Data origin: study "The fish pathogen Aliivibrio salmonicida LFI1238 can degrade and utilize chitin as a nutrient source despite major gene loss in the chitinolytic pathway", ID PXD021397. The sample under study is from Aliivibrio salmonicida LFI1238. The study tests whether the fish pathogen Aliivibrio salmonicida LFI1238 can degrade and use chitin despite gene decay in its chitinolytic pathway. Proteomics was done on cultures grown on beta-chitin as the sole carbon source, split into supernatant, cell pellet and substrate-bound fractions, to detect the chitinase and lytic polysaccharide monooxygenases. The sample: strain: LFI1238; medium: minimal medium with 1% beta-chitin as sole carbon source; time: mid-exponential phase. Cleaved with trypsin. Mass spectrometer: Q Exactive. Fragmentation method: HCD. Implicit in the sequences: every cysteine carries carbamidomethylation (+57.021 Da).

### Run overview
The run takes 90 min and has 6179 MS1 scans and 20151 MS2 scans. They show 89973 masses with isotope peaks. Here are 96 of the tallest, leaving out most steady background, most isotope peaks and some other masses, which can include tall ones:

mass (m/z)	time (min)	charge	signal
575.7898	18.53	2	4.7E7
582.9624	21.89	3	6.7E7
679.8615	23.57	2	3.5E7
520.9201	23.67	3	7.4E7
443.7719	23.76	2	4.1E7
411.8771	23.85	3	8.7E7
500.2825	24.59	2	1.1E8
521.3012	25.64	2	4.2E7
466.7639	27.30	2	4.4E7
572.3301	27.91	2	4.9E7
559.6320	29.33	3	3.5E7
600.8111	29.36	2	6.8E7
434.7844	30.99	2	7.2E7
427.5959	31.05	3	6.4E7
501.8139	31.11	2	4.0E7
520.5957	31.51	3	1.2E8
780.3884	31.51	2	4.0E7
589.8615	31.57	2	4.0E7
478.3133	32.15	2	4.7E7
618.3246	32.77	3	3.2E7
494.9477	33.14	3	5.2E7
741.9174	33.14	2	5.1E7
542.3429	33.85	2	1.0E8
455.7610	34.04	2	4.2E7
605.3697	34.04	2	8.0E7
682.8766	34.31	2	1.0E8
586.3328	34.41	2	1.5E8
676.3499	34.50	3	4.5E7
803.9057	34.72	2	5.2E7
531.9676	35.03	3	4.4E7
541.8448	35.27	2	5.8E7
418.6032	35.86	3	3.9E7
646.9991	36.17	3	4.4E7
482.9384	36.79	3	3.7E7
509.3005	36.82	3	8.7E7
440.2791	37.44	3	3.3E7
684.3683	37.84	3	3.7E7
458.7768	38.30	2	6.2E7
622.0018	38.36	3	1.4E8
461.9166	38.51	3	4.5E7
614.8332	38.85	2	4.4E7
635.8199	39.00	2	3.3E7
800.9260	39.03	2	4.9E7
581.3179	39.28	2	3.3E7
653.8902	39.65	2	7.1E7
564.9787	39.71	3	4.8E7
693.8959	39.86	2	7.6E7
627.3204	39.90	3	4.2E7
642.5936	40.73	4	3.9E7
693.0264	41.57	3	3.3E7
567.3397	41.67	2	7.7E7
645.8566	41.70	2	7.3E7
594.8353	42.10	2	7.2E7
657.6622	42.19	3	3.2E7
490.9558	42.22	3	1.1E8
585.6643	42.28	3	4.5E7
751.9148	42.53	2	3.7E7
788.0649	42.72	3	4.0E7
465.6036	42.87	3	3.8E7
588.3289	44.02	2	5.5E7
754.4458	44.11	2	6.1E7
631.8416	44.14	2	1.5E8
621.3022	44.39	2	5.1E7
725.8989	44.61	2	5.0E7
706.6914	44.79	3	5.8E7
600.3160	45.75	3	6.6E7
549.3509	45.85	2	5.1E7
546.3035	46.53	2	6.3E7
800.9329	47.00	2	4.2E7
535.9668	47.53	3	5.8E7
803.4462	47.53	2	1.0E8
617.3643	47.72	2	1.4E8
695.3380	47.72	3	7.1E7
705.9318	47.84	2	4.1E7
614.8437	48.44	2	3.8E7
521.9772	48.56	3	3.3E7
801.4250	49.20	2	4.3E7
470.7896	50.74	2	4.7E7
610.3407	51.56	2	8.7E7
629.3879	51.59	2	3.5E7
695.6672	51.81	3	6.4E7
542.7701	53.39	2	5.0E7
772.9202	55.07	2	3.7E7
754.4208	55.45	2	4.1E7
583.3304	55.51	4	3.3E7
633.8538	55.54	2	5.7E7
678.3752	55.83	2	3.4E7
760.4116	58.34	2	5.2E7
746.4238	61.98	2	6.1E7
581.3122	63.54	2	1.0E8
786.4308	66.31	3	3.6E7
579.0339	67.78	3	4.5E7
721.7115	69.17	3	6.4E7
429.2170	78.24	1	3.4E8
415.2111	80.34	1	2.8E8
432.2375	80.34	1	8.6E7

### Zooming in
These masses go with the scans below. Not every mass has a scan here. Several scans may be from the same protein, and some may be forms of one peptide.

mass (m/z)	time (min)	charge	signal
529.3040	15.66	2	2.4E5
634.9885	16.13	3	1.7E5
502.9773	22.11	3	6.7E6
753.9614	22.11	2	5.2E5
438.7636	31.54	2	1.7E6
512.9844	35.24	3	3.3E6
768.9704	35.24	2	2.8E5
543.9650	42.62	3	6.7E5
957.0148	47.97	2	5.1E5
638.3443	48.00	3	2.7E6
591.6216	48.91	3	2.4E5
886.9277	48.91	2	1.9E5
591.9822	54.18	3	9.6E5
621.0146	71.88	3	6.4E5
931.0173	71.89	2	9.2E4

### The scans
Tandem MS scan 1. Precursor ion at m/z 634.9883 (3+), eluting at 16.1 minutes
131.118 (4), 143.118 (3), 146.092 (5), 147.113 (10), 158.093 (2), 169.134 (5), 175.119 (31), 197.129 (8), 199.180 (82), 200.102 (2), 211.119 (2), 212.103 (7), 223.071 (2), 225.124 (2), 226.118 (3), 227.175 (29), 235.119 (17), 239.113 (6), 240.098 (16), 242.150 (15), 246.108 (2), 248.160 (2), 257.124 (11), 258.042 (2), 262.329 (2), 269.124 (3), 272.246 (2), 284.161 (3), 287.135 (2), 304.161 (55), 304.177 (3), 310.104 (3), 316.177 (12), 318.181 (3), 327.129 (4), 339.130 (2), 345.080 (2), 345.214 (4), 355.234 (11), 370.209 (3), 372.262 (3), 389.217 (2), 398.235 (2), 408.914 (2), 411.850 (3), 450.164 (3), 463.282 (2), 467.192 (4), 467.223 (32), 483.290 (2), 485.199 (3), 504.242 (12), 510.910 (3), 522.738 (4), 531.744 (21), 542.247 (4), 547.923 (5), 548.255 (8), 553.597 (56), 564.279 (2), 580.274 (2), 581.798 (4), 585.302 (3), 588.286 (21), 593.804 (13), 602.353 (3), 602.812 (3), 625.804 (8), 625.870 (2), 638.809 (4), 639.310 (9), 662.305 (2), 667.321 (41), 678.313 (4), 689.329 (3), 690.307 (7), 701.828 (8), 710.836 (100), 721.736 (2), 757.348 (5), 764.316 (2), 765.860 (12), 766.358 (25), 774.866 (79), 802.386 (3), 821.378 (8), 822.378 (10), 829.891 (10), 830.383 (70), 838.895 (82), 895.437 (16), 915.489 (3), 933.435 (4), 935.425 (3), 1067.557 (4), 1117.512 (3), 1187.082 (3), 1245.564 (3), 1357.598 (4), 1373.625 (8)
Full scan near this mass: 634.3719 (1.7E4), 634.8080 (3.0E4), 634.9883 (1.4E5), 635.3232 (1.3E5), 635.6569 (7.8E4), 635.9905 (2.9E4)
Interpreted peaks: 175.119 -> y1 +R; 304.161 -> y2 +E; 504.242 -> y4 +AE; 690.307 -> y6 +GE; 933.435 -> y8 +SR; 467.223 -> y8++; 531.744 -> y9++ +E; 588.286 -> y10++ +L; 638.809 -> y11++ +T; 667.321 -> y12++ +G; 710.836 -> y13++ +S; 774.866 -> y14++ +Q; 838.895 -> y15++ +Q; 895.437 -> y16++ +L; 227.175 -> b2 +LL; 355.234 -> b3 +Q; 483.290 -> b4 +Q; 158.093 -> y1-NH3; 287.135 -> y2-NH3; 522.738 -> y9-H2O++; 701.828 -> y13-H2O++; 765.860 -> y14-H2O++; 766.358 -> y14-NH3++; 829.891 -> y15-H2O++; 830.383 -> y15-NH3++; 199.180 -> a2; 242.150 -> internal LQ; 246.108 -> internal SGT; 257.124 -> internal QQ; 370.209 -> internal LQQ
Plausible peptides:
1) LLQQSGTLESRGEAEER: 0.99
Source protein: Large ribosomal subunit assembly factor BipA (bipA, B6EGQ8)

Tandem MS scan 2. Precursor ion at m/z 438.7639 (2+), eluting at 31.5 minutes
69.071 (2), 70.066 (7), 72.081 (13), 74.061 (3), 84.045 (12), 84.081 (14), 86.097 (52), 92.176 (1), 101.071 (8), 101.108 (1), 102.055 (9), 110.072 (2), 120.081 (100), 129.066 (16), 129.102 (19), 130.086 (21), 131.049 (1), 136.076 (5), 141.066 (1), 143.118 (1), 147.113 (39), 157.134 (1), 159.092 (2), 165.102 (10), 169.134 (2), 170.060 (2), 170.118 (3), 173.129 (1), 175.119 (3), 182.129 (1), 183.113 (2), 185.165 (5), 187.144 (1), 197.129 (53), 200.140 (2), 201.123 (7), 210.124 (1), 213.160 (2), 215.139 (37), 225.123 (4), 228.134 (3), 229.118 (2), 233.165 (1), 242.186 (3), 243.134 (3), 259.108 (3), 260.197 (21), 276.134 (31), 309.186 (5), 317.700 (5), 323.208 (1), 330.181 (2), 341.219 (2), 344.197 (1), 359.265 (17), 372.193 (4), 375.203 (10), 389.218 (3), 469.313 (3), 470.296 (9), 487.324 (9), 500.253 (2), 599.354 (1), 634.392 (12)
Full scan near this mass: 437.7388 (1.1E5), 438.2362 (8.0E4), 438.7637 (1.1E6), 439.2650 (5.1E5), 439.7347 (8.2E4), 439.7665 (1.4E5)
Interpreted peaks: 147.113 -> y1 +K; 260.197 -> y2 +L; 359.265 -> y3 +V; 487.324 -> y4 +Q; 634.392 -> y5 +F; 317.700 -> y5++; 243.134 -> b2 +EI; 129.102 -> y1-H2O; 130.086 -> y1-NH3; 242.186 -> y2-H2O; 469.313 -> y4-H2O; 470.296 -> y4-NH3; 309.186 -> y5-NH3++; 225.123 -> b2-H2O; 372.193 -> b3-H2O; 500.253 -> b4-H2O; 102.055 -> a1; 215.139 -> a2; 185.165 -> internal VL-CO; 200.140 -> internal QV-CO; 213.160 -> internal VL; 228.134 -> internal QV; 276.134 -> internal FQ; 341.219 -> internal QVL; 375.203 -> internal FQV; 389.218 -> internal IFQ; 72.081 -> immonium V; 84.045 -> immonium E-H2O; 84.081 -> immonium K-NH3; 86.097 -> immonium L/I; 101.071 -> immonium Q; 101.108 -> immonium K; 120.081 -> immonium F
Plausible peptides:
1) EIFQVLK: 0.99
Source protein: Dual-action ribosomal maturation protein DarP (darP, B6EM95)

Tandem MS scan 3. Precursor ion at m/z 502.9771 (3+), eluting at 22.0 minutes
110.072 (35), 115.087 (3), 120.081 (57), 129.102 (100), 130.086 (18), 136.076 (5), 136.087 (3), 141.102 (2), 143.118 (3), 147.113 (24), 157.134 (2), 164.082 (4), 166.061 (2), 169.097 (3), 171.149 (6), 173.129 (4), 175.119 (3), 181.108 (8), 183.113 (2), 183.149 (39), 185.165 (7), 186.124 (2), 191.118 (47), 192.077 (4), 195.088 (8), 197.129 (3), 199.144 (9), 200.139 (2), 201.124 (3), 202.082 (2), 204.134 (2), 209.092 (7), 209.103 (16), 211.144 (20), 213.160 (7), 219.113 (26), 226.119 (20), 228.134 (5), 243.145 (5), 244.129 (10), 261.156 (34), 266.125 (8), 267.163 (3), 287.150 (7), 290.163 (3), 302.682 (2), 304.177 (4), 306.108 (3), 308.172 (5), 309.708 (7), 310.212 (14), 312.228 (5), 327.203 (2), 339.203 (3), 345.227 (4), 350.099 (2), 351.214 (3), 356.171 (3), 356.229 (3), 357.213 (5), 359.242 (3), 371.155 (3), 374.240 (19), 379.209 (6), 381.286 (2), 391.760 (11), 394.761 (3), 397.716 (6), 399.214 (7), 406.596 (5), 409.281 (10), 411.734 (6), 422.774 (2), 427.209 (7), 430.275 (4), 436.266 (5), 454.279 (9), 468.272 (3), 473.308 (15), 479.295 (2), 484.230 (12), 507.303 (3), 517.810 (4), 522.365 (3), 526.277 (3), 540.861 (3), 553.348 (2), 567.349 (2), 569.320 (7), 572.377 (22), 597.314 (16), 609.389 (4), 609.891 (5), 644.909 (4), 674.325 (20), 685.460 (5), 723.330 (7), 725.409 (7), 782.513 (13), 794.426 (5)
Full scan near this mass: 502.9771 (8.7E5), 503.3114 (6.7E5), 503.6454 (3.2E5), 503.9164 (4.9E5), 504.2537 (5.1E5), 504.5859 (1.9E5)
Interpreted peaks: 147.113 -> y1 +K; 261.156 -> y2 +N; 374.240 -> y3 +I; 473.308 -> y4 +V; 572.377 -> y5 +V; 685.460 -> y6 +I; 782.513 -> y7 +P; 391.760 -> y7++; 540.861 -> y10++ +GLK; 609.389 -> y11++ +H; 406.596 -> y11+++; 644.909 -> y12++ +A; 430.275 -> y12+++; 479.295 -> y13+++ +F; 219.113 -> b2 +AF; 427.209 -> b4 +AH; 484.230 -> b5 +G; 597.314 -> b6 +L; 725.409 -> b7 +K; 411.734 -> b8++ +P; 468.272 -> b9++ +I; 517.810 -> b10++ +V; 567.349 -> b11++ +V; 129.102 -> y1-H2O; 130.086 -> y1-NH3; 243.145 -> y2-H2O; 244.129 -> y2-NH3; 356.229 -> y3-H2O; 357.213 -> y3-NH3; 191.118 -> a2; 399.214 -> a4; 569.320 -> a6; 171.149 -> internal VV-CO; 181.108 -> internal AH-CO; 183.149 -> internal PI-CO; 185.165 -> internal IV-CO; 195.088 -> internal HG; 199.144 -> internal VV; 200.139 -> internal IN-CO; 209.103 -> internal AH; 211.144 -> internal PI; 213.160 -> internal IV; 228.134 -> internal IN; 266.125 -> internal AHG; 308.172 -> internal HGL; 310.212 -> internal PIV; 312.228 -> internal IVV; 327.203 -> internal VIN; 356.171 -> internal FAH; 379.209 -> internal AHGL; 409.281 -> internal PIVV; 436.266 -> internal HGLK; 522.365 -> internal PIVVI; 110.072 -> immonium H; 120.081 -> immonium F; 609.891 -> y11++ isotope
Plausible peptides:
1) AFAHGLKPIVVINK: 0.99
Source protein: Large ribosomal subunit assembly factor BipA (bipA, B6EGQ8)

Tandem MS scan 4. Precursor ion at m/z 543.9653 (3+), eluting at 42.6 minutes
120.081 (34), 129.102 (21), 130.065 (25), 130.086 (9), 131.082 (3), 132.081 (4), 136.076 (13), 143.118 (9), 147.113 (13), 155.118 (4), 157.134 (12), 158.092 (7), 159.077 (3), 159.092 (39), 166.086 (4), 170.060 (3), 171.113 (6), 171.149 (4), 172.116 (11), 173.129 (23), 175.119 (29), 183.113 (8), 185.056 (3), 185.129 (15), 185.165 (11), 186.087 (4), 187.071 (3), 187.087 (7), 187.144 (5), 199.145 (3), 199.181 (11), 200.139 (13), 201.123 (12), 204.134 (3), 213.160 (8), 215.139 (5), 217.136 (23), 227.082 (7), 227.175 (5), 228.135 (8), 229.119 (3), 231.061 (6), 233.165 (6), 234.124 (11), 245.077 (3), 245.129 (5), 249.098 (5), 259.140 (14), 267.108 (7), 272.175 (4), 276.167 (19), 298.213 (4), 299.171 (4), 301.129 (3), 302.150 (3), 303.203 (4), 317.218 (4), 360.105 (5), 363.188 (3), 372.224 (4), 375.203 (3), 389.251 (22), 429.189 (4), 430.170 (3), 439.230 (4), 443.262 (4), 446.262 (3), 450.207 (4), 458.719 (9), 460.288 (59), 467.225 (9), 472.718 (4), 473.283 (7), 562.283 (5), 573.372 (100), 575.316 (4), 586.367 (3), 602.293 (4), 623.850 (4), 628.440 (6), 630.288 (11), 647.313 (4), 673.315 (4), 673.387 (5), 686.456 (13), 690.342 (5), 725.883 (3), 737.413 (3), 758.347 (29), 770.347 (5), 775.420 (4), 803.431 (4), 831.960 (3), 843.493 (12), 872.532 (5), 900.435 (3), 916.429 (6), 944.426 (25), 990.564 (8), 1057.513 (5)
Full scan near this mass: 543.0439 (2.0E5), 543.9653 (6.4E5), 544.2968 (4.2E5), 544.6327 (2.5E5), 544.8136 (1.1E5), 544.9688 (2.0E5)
Interpreted peaks: 175.119 -> y1 +R; 276.167 -> y2 +T; 389.251 -> y3 +L; 460.288 -> y4 +A; 573.372 -> y5 +I; 686.456 -> y6 +I; 872.532 -> y7 +W; 201.123 -> b2 +SL; 467.225 -> b4 +EH; 630.288 -> b5 +Y; 758.347 -> b6 +Q; 944.426 -> b7 +W; 472.718 -> b7++; 1057.513 -> b8 +I; 158.092 -> y1-NH3; 259.140 -> y2-NH3; 372.224 -> y3-NH3; 443.262 -> y4-NH3; 183.113 -> b2-H2O; 173.129 -> a2; 439.230 -> a4; 602.293 -> a5; 916.429 -> a7; 157.134 -> internal IA-CO; 185.129 -> internal IA; 187.144 -> internal LT-CO; 199.181 -> internal II-CO; 215.139 -> internal LT; 227.175 -> internal II; 249.098 -> internal EH-H2O; 267.108 -> internal EH; 298.213 -> internal IIA; 301.129 -> internal HY; 429.189 -> internal HYQ; 430.170 -> internal EHY; 136.076 -> immonium Y; 159.092 -> immonium W
Plausible peptides:
1) SLEHYQWIIALTR: 0.99
Source protein: ribonucleoside-diphosphate reductase (VSAL_I1269, B6EK06)
Probable co-eluting peptide: NIQGIISTLQAQSEK, 3+, precursor 543.97. Ions: 147.113 -> y1; 228.135 -> b2; 363.188 -> y3; 562.283 -> y5; 690.342 -> y6; 803.431 -> y7

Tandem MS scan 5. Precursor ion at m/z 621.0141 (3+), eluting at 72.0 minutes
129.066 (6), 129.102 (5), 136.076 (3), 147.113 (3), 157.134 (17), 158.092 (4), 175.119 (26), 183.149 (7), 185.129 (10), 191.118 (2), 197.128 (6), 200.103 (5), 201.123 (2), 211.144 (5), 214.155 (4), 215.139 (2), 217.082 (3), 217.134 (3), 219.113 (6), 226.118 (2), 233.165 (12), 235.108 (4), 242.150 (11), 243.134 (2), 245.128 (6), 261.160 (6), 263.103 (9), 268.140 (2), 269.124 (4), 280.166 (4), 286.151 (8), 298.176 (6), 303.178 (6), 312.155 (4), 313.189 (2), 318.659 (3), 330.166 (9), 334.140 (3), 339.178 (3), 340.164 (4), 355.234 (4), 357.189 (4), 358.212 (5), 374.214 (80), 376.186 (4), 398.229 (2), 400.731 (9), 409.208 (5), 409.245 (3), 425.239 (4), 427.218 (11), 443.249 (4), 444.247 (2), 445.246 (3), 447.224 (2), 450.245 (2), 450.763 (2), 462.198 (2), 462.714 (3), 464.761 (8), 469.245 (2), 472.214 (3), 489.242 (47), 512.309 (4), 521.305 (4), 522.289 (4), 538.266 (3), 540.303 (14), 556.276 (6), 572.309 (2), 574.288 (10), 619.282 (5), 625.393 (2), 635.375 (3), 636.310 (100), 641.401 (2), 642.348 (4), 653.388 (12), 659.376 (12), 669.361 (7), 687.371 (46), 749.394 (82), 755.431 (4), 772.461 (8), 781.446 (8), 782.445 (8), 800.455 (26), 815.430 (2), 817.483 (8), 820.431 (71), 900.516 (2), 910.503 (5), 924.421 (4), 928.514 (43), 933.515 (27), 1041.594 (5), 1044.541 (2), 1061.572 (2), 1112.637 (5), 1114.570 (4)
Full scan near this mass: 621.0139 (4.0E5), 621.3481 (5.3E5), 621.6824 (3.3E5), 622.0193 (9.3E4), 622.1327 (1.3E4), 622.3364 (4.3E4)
Interpreted peaks: 175.119 -> y1 +R; 303.178 -> y2 +Q; 374.214 -> y3 +A; 489.242 -> y4 +D; 636.310 -> y5 +F; 318.659 -> y5++; 749.394 -> y6 +I; 820.431 -> y7 +A; 933.515 -> y8 +I; 1061.572 -> y9 +Q; 245.128 -> b2 +FP; 358.212 -> b3 +L; 445.246 -> b4 +S; 574.288 -> b5 +E; 687.371 -> b6 +L; 800.455 -> b7 +L; 928.514 -> b8 +Q; 1041.594 -> b9 +I; 1112.637 -> b10 +A; 158.092 -> y1-NH3; 286.151 -> y2-NH3; 357.189 -> y3-NH3; 472.214 -> y4-NH3; 619.282 -> y5-NH3; 1044.541 -> y9-NH3; 522.289 -> y9-H2O++; 635.375 -> y11-H2O++; 556.276 -> b5-H2O; 669.361 -> b6-H2O; 782.445 -> b7-H2O; 910.503 -> b8-H2O; 217.134 -> a2; 659.376 -> a6; 772.461 -> a7; 900.516 -> a8; 157.134 -> internal IA-CO; 183.149 -> internal PL-CO; 185.129 -> internal IA; 200.103 -> internal AQ; 201.123 -> internal LS; 211.144 -> internal PL; 214.155 -> internal LQ-CO; 215.139 -> internal EL-CO; 217.082 -> internal SE; 233.165 -> internal IF-CO; 235.108 -> internal FD-CO; 242.150 -> internal LQ; 243.134 -> internal EL; 261.160 -> internal IF; 263.103 -> internal FD; 280.166 -> internal PLS-H2O; 298.176 -> internal PLS; 312.155 -> internal LSE-H2O; 313.189 -> internal QIA; 330.166 -> internal LSE; 334.140 -> internal FDA; 355.234 -> internal LLQ; 376.186 -> internal IFD; 427.218 -> internal PLSE; 443.249 -> internal LSEL; 447.224 -> internal AIFD; 462.198 -> internal FDAQ; 540.303 -> internal PLSEL; 653.388 -> internal PLSELL
Plausible peptides:
1) FPLSELLQIAIFDAQR: 0.99
Source protein: Dual-action ribosomal maturation protein DarP (darP, B6EM95)

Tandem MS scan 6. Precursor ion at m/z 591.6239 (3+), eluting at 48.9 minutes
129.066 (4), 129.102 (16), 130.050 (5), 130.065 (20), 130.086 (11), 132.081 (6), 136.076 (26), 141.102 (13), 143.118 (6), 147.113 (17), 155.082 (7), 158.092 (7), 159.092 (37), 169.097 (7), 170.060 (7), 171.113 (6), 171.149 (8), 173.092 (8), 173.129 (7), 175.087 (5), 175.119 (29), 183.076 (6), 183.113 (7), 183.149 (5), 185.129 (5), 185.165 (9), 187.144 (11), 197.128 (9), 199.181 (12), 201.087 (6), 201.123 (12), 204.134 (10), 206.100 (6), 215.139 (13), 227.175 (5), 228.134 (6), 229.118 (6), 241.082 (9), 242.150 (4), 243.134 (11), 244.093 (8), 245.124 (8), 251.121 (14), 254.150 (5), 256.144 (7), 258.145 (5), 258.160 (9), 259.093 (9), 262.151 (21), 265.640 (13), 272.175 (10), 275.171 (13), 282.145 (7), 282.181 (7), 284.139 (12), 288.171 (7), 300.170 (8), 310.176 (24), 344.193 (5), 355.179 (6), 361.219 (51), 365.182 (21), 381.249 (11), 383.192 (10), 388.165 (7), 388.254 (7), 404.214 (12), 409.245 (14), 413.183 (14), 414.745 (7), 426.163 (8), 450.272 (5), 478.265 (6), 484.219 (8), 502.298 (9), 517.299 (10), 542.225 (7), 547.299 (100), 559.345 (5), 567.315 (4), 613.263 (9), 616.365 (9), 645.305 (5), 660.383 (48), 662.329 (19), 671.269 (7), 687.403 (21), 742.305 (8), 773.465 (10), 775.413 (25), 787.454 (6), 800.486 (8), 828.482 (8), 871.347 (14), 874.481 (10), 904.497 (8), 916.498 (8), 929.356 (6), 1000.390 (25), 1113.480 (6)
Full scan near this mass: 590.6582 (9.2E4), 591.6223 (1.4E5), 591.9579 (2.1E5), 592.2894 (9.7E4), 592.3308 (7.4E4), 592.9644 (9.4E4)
Interpreted peaks: 175.119 -> y1 +R; 262.151 -> y2 +S; 361.219 -> y3 +V; 547.299 -> y4 +W; 660.383 -> y5 +I; 773.465 -> y6 +I; 169.097 -> b2 +AP; 355.179 -> b3 +W; 484.219 -> b4 +E; 613.263 -> b5 +E; 742.305 -> b6 +E; 871.347 -> b7 +E; 1000.390 -> b8 +E; 1113.480 -> b9 +I; 158.092 -> y1-NH3; 245.124 -> y2-NH3; 344.193 -> y3-NH3; 265.640 -> y4-NH3++; 141.102 -> a2; 413.183 -> internal PWE; 542.225 -> internal PWEE; 671.269 -> internal PWEEE; 159.092 -> immonium W
Plausible peptides:
1) APWEEEEEIIWVSR: 0.99
Source protein: Dual-action ribosomal maturation protein DarP (darP, B6EM95)

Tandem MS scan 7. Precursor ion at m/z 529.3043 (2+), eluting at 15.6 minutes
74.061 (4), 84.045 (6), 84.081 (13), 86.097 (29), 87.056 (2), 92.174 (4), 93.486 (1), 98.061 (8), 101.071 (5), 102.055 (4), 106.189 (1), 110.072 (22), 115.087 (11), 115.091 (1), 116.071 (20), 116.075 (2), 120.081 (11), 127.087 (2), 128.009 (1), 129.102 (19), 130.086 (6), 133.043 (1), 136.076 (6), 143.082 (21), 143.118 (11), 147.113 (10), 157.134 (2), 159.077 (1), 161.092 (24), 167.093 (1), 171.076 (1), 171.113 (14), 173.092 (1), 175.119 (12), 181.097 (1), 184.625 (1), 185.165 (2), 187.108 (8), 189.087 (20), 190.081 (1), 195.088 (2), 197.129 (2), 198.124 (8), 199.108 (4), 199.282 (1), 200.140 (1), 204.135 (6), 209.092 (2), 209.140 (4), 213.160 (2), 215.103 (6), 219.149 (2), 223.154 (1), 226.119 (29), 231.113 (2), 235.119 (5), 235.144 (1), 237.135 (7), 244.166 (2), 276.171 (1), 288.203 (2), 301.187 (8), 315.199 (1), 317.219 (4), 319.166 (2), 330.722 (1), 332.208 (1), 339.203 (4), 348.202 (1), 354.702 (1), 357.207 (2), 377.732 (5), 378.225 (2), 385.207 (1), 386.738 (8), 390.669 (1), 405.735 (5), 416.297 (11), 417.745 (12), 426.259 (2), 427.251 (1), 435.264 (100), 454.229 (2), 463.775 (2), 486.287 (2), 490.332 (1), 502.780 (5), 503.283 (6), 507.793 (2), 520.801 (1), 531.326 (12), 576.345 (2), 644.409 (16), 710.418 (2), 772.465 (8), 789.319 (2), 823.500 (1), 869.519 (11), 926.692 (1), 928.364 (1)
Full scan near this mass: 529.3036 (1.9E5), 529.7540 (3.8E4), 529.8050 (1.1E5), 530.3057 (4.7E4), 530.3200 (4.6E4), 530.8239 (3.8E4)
Interpreted peaks: 175.119 -> y1 +R; 288.203 -> y2 +L; 416.297 -> y3 +K; 531.326 -> y4 +D; 644.409 -> y5 +L; 772.465 -> y6 +Q; 386.738 -> y6++; 869.519 -> y7 +P; 435.264 -> y7++; 189.087 -> b2 +ST; 377.732 -> y6-H2O++; 378.225 -> y6-NH3++; 426.259 -> y7-H2O++; 171.076 -> b2-H2O; 161.092 -> a2; 171.113 -> internal TP-CO; 181.097 -> internal TP-H2O; 198.124 -> internal PQ-CO; 199.108 -> internal TP; 226.119 -> internal PQ; 339.203 -> internal PQL; 454.229 -> internal PQLD; 74.061 -> immonium T; 84.045 -> immonium Q-NH3; 84.081 -> immonium K-NH3; 86.097 -> immonium L/I; 101.071 -> immonium Q
Plausible peptides:
1) STPQLDKLR: 0.99
Source protein: Large ribosomal subunit assembly factor BipA (bipA, B6EGQ8)

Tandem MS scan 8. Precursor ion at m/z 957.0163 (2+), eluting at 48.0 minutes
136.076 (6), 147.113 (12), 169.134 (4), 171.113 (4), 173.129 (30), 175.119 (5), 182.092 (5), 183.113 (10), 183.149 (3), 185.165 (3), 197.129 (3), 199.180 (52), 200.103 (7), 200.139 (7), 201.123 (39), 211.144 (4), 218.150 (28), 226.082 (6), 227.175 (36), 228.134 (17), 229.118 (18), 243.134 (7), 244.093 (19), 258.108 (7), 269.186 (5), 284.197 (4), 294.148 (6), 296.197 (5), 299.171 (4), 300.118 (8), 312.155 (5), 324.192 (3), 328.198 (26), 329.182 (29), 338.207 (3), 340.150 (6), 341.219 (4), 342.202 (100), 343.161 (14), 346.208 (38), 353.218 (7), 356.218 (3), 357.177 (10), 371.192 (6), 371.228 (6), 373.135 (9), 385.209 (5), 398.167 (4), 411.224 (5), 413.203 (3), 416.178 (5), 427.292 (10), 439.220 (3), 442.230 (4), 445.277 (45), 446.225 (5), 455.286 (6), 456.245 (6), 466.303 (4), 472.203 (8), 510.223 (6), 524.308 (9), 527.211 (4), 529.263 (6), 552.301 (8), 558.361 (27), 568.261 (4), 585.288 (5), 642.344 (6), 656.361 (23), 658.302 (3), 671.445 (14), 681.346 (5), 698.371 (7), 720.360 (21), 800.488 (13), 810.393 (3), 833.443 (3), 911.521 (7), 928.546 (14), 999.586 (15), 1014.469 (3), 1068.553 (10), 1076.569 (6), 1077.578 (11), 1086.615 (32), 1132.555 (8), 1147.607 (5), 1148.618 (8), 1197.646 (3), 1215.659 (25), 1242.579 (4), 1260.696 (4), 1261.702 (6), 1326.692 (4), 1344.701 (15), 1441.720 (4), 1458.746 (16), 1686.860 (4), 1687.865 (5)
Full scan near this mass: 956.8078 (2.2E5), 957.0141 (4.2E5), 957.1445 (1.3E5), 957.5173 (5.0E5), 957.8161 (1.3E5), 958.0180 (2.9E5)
Interpreted peaks: 147.113 -> y1 +K; 218.150 -> y2 +A; 346.208 -> y3 +Q; 445.277 -> y4 +V; 558.361 -> y5 +L; 671.445 -> y6 +L; 800.488 -> y7 +E; 928.546 -> y8 +Q; 999.586 -> y9 +A; 1086.615 -> y10 +S; 1215.659 -> y11 +E; 1344.701 -> y12 +E; 1458.746 -> y13 +N; 1686.860 -> y15 +DL; 227.175 -> b2 +LL; 342.202 -> b3 +D; 455.286 -> b4 +L; 698.371 -> b6 +NE; 1242.579 -> b11; 200.139 -> y2-H2O; 201.123 -> y2-NH3; 328.198 -> y3-H2O; 329.182 -> y3-NH3; 911.521 -> y8-NH3; 1197.646 -> y11-H2O; 1326.692 -> y12-H2O; 1441.720 -> y13-NH3; 324.192 -> b3-H2O; 552.301 -> b5-NH3; 681.346 -> b6-NH3; 810.393 -> b7-NH3; 199.180 -> a2; 427.292 -> a4; 200.103 -> internal AQ; 226.082 -> internal NE-H2O; 228.134 -> internal LN; 229.118 -> internal LD; 243.134 -> internal EL; 244.093 -> internal NE; 258.108 -> internal QE; 299.171 -> internal VQA; 338.207 -> internal ELL-H2O; 341.219 -> internal LVQ; 343.161 -> internal DLN; 356.218 -> internal ELL; 357.177 -> internal LNE; 371.192 -> internal QEL; 373.135 -> internal NEE; 416.178 -> internal ESAQ; 442.230 -> internal AQEL; 456.245 -> internal LDLN; 472.203 -> internal DLNE; 1687.865 -> y15 isotope
Plausible peptides:
1) LLDLNEESAQELLVQAK: 0.99
Source protein: Co-chaperone DjlA N-terminal domain-containing protein (VSAL_I2850, B6ENB6)
Probable co-eluting peptide: SIIGLMIESHLNEGNQPSDIPLSEM(+15.99)K, 3+, precursor 956.81. Ions: 294.148 -> y2; 371.228 -> b4; 510.223 -> y4; 720.360 -> y6; 833.443 -> y7; 1132.555 -> y10

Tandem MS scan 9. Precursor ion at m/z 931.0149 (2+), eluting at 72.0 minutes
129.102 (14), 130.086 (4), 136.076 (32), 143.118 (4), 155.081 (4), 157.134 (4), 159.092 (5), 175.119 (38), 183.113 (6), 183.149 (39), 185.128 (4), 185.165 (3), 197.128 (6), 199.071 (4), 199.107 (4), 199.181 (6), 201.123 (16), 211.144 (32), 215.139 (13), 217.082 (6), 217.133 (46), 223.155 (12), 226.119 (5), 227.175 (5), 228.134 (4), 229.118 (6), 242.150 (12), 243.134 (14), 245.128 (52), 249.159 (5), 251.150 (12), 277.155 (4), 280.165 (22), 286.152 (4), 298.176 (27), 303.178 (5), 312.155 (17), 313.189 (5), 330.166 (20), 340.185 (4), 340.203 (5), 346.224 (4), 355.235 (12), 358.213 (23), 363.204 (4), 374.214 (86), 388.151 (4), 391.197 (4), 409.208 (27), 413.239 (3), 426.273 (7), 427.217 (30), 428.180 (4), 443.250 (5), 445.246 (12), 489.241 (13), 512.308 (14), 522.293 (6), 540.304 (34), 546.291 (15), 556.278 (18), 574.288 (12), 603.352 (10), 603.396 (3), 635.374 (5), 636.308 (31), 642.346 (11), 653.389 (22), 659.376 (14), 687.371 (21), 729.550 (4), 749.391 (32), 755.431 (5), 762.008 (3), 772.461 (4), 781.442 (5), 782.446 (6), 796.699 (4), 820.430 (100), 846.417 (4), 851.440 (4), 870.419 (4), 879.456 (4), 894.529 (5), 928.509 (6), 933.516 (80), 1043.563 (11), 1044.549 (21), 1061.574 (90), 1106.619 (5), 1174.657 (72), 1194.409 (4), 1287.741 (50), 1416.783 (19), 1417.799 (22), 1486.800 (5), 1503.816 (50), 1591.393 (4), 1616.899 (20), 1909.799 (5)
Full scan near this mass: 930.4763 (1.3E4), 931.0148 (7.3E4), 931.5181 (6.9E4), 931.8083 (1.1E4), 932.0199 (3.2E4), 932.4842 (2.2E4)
The same neutral mass as scan 5, at another charge and at about the same time. Recurring here: scan 5's y2, y3, y4, y5, y6, y7, y8 and y9.
Interpreted peaks: 175.119 -> y1 +R; 303.178 -> y2 +Q; 374.214 -> y3 +A; 489.241 -> y4 +D; 636.308 -> y5 +F; 749.391 -> y6 +I; 820.430 -> y7 +A; 933.516 -> y8 +I; 1061.574 -> y9 +Q; 1174.657 -> y10 +L; 1287.741 -> y11 +L; 1416.783 -> y12 +E; 1503.816 -> y13 +S; 1616.899 -> y14 +L; 245.128 -> b2 +FP; 358.213 -> b3 +L; 445.246 -> b4 +S; 574.288 -> b5 +E; 687.371 -> b6 +L; 928.509 -> b8 +LQ; 286.152 -> y2-NH3; 1043.563 -> y9-H2O; 1044.549 -> y9-NH3; 635.374 -> y11-H2O++; 1486.800 -> y13-NH3; 340.203 -> b3-H2O; 556.278 -> b5-H2O; 782.446 -> b7-H2O; 217.133 -> a2; 546.291 -> a5; 659.376 -> a6; 157.134 -> internal IA-CO; 183.113 -> internal LS-H2O; 183.149 -> internal PL-CO; 185.128 -> internal IA; 199.071 -> internal SE-H2O; 199.181 -> internal LL-CO; 201.123 -> internal LS; 211.144 -> internal PL; 215.139 -> internal EL-CO; 217.082 -> internal SE; 227.175 -> internal LL; 242.150 -> internal LQ; 243.134 -> internal EL; 280.165 -> internal PLS-H2O; 298.176 -> internal PLS; 312.155 -> internal LSE-H2O; 313.189 -> internal QIA; 330.166 -> internal LSE; 355.235 -> internal LLQ; 426.273 -> internal LQIA; 427.217 -> internal PLSE; 443.250 -> internal LSEL; 540.304 -> internal PLSEL; 653.389 -> internal PLSELL; 1417.799 -> y12 isotope
Plausible peptides:
1) FPLSELLQIAIFDAQR: 0.99
Source protein: Dual-action ribosomal maturation protein DarP (darP, B6EM95)

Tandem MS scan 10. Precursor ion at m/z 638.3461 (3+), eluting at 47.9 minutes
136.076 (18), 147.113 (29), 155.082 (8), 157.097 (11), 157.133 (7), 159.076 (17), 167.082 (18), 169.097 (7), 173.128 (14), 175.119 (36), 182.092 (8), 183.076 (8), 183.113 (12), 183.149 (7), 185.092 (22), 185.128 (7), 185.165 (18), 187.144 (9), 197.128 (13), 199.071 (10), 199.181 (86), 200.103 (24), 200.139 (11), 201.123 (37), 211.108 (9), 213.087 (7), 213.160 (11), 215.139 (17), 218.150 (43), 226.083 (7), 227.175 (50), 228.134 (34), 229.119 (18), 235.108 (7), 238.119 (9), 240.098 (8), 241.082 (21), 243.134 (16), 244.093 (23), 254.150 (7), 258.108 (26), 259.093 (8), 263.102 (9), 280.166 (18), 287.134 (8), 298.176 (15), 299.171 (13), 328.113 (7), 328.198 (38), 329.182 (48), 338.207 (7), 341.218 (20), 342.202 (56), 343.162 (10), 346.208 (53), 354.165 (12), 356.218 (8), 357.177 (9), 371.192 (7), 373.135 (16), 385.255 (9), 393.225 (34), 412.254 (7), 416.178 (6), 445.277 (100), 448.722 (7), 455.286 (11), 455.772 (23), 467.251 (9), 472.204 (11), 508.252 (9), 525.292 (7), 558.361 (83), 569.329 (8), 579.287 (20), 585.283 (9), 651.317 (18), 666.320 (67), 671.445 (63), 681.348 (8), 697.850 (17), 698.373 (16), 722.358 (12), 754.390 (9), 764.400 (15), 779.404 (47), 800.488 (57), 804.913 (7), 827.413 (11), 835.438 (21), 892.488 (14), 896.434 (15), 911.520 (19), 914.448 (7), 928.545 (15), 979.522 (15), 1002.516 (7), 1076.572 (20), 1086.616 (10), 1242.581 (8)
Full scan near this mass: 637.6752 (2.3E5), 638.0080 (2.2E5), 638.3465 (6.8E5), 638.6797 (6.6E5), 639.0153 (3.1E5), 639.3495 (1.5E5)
Same neutral mass as scan 8, in a different charge state and at about the same time. Shared peaks include that scan's y2, y3, y4, y5, y6, y7, y8 and y10.
Interpreted peaks: 147.113 -> y1 +K; 218.150 -> y2 +A; 346.208 -> y3 +Q; 445.277 -> y4 +V; 558.361 -> y5 +L; 671.445 -> y6 +L; 800.488 -> y7 +E; 928.545 -> y8 +Q; 1086.616 -> y10 +SA; 227.175 -> b2 +LL; 342.202 -> b3 +D; 455.286 -> b4 +L; 569.329 -> b5 +N; 698.373 -> b6 +E; 827.413 -> b7 +E; 914.448 -> b8 +S; 1242.581 -> b11 +AQE; 200.139 -> y2-H2O; 201.123 -> y2-NH3; 328.198 -> y3-H2O; 329.182 -> y3-NH3; 911.520 -> y8-NH3; 455.772 -> y8-H2O++; 681.348 -> b6-NH3; 896.434 -> b8-H2O; 199.181 -> a2; 159.076 -> internal SA; 185.165 -> internal LV-CO; 200.103 -> internal AQ; 213.160 -> internal LV; 215.139 -> internal EL-CO; 226.083 -> internal NE-H2O; 228.134 -> internal LN; 229.119 -> internal LD; 240.098 -> internal QE-H2O; 241.082 -> internal EE-H2O; 243.134 -> internal EL; 244.093 -> internal NE; 258.108 -> internal QE; 259.093 -> internal EE; 287.134 -> internal SAQ; 299.171 -> internal VQA; 338.207 -> internal ELL-H2O; 341.218 -> internal LVQ; 343.162 -> internal DLN; 356.218 -> internal ELL; 357.177 -> internal LNE; 371.192 -> internal QEL; 373.135 -> internal NEE; 412.254 -> internal LVQA; 416.178 -> internal ESAQ; 472.204 -> internal DLNE
Plausible peptides:
1) LLDLNEESAQELLVQAK: 0.99
Source protein: Co-chaperone DjlA N-terminal domain-containing protein (VSAL_I2850, B6ENB6)
Probable co-eluting peptide: M(+15.99)KDFLIAPSILSADFAR, 3+, precursor 637.67. Ions: 175.119 -> y1; 393.225 -> y3; 508.252 -> y4; 579.287 -> y5; 651.317 -> b5; 666.320 -> y6; 764.400 -> b6; 779.404 -> y7; 835.438 -> b7; 892.488 -> y8; 979.522 -> y9; 1076.572 -> y10

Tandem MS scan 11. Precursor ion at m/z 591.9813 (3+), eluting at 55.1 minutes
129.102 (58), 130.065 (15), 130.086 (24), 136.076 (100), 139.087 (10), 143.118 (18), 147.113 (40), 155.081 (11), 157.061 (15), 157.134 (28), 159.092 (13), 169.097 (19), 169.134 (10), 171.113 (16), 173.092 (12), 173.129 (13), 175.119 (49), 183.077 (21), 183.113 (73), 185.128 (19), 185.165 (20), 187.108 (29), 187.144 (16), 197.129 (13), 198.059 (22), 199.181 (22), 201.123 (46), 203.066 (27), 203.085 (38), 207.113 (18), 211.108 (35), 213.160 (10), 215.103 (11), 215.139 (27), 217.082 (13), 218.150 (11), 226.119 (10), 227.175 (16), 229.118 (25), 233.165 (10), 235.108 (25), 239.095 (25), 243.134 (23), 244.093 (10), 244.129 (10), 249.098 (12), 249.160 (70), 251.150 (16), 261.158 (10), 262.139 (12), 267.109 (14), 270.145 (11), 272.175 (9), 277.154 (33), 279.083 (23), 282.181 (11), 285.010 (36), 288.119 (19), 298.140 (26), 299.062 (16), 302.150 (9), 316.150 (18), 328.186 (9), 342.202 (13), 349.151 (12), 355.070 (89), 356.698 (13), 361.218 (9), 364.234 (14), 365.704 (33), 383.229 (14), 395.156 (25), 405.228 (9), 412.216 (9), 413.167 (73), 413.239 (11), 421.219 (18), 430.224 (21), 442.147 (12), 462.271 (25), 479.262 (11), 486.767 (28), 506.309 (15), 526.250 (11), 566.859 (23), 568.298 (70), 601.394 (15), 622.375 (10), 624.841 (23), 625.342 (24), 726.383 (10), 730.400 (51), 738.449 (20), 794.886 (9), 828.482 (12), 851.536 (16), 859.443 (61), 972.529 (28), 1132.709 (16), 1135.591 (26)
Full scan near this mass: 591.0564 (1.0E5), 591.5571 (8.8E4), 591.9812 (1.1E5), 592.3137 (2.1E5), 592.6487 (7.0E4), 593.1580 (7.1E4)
Interpreted peaks: 175.119 -> y1 +R; 506.309 -> y4 +AFI; 730.400 -> y6 +HS; 365.704 -> y6++; 859.443 -> y7 +E; 430.224 -> y7++; 972.529 -> y8 +I; 486.767 -> y8++; 1135.591 -> y9 +Y; 568.298 -> y9++; 624.841 -> y10++ +I; 211.108 -> b2 +(-17.03)-QV; 298.140 -> b3 +S; 413.167 -> b4 +D; 526.250 -> b5 +L; 356.698 -> y6-H2O++; 421.219 -> y7-H2O++; 395.156 -> b4-H2O; 183.113 -> a2; 270.145 -> a3; 316.150 -> internal SDL; 342.202 -> internal DLI; 136.076 -> immonium Y; 625.342 -> y10++ isotope
Plausible peptides:
1) (-17.03)-QVSDLIYIEHSAFIR: 0.90
Source protein: Co-chaperone DjlA N-terminal domain-containing protein (VSAL_I2850, B6ENB6)
Probable co-eluting peptide: M(+15.99)MYAEPAILHLLLDK, 3+, precursor 591.98. Ions: 147.113 -> y1; 262.139 -> y2; 279.083 -> b2; 442.147 -> b3; 601.394 -> y5; 738.449 -> y6; 851.536 -> y7; 1132.709 -> y10

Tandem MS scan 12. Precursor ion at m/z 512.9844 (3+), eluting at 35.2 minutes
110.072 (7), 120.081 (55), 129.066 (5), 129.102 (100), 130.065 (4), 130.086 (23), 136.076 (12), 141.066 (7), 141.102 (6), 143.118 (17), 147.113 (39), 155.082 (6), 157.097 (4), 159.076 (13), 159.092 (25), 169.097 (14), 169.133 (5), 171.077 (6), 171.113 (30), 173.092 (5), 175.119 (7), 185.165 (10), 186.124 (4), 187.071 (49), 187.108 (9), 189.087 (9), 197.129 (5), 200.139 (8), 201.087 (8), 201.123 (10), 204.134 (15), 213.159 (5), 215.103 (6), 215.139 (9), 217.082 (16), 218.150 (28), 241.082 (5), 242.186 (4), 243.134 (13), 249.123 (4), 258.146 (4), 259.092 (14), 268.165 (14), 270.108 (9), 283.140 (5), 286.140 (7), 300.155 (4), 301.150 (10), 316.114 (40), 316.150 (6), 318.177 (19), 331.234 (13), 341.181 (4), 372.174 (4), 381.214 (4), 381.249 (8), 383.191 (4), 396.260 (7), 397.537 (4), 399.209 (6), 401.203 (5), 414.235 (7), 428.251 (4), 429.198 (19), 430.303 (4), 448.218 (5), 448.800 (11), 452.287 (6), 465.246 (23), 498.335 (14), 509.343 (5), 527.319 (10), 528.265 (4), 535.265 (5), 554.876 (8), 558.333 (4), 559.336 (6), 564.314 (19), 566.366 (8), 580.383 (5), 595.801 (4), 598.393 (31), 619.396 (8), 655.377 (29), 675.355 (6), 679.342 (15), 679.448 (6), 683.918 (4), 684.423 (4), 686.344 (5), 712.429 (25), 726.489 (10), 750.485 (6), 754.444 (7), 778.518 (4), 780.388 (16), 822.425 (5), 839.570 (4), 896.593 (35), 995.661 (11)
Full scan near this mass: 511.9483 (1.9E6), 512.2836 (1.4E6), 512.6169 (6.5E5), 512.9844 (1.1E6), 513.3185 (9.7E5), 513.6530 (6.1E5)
Interpreted peaks: 147.113 -> y1 +K; 218.150 -> y2 +A; 331.234 -> y3 +L; 430.303 -> y4 +V; 598.393 -> y6 +PA; 726.489 -> y7 +K; 839.570 -> y8 +L; 896.593 -> y9 +G; 448.800 -> y9++; 995.661 -> y10 +V; 498.335 -> y10++; 554.876 -> y11++ +L; 619.396 -> y12++ +E; 683.918 -> y13++ +E; 712.429 -> y14++ +G; 171.113 -> b2 +LG; 300.155 -> b3 +E; 429.198 -> b4 +E; 129.102 -> y1-H2O; 130.086 -> y1-NH3; 201.123 -> y2-NH3; 143.118 -> a2; 401.203 -> a4; 268.165 -> internal PAV; 316.114 -> internal GEE; 372.174 -> internal EEL; 381.249 -> internal PAVL; 396.260 -> internal GLKP; 452.287 -> internal PAVLA; 684.423 -> y13++ isotope
Plausible peptides:
1) LGEELVGLKPAVLAK: 0.99
Source protein: Dual-action ribosomal maturation protein DarP (darP, B6EM95)
Probable co-eluting peptide: KADVLAGVTDVFNGK, 3+, precursor 511.95. Ions: 200.139 -> b2; 204.134 -> y2; 318.177 -> y3; 414.235 -> b4; 465.246 -> y4; 527.319 -> b5; 564.314 -> y5; 655.377 -> b7; 679.342 -> y6; 754.444 -> b8; 780.388 -> y7

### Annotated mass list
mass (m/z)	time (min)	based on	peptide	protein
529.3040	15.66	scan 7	STPQLDKLR	bipA
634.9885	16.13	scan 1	LLQQSGTLESRGEAEER	bipA
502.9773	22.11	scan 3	AFAHGLKPIVVINK	bipA
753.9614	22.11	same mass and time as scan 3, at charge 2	AFAHGLKPIVVINK	bipA
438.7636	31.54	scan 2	EIFQVLK	darP
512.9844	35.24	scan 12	LGEELVGLKPAVLAK	darP
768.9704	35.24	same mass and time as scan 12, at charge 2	LGEELVGLKPAVLAK	darP
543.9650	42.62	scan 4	SLEHYQWIIALTR	ribonucleoside-diphosphate reductase (B6EK06)
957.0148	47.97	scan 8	LLDLNEESAQELLVQAK	Co-chaperone DjlA N-terminal domain-containing protein (B6ENB6)
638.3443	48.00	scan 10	LLDLNEESAQELLVQAK	Co-chaperone DjlA N-terminal domain-containing protein (B6ENB6)
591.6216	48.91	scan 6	APWEEEEEIIWVSR	darP
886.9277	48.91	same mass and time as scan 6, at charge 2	APWEEEEEIIWVSR	darP
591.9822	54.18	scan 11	(-17.03)-QVSDLIYIEHSAFIR	Co-chaperone DjlA N-terminal domain-containing protein (B6ENB6)
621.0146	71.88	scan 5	FPLSELLQIAIFDAQR	darP
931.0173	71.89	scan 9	FPLSELLQIAIFDAQR	darP

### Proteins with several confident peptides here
- Scans 1, 3 and 7: 3 peptides of Large ribosomal subunit assembly factor BipA (bipA, B6EGQ8). These scans cover residues 2-10, 29-45 and 120-133 of its 609 residues.
- Scans 2, 5, 6, 9 and 12: 4 peptides of Dual-action ribosomal maturation protein DarP (darP, B6EM95). These scans cover residues 11-24, 37-67 and 165-171 of its 179 residues.
- Scans 8, 10 and 11: 2 peptides of Co-chaperone DjlA N-terminal domain-containing protein (VSAL_I2850, B6ENB6). These scans cover residues 60-76 and 127-141 of its 151 residues.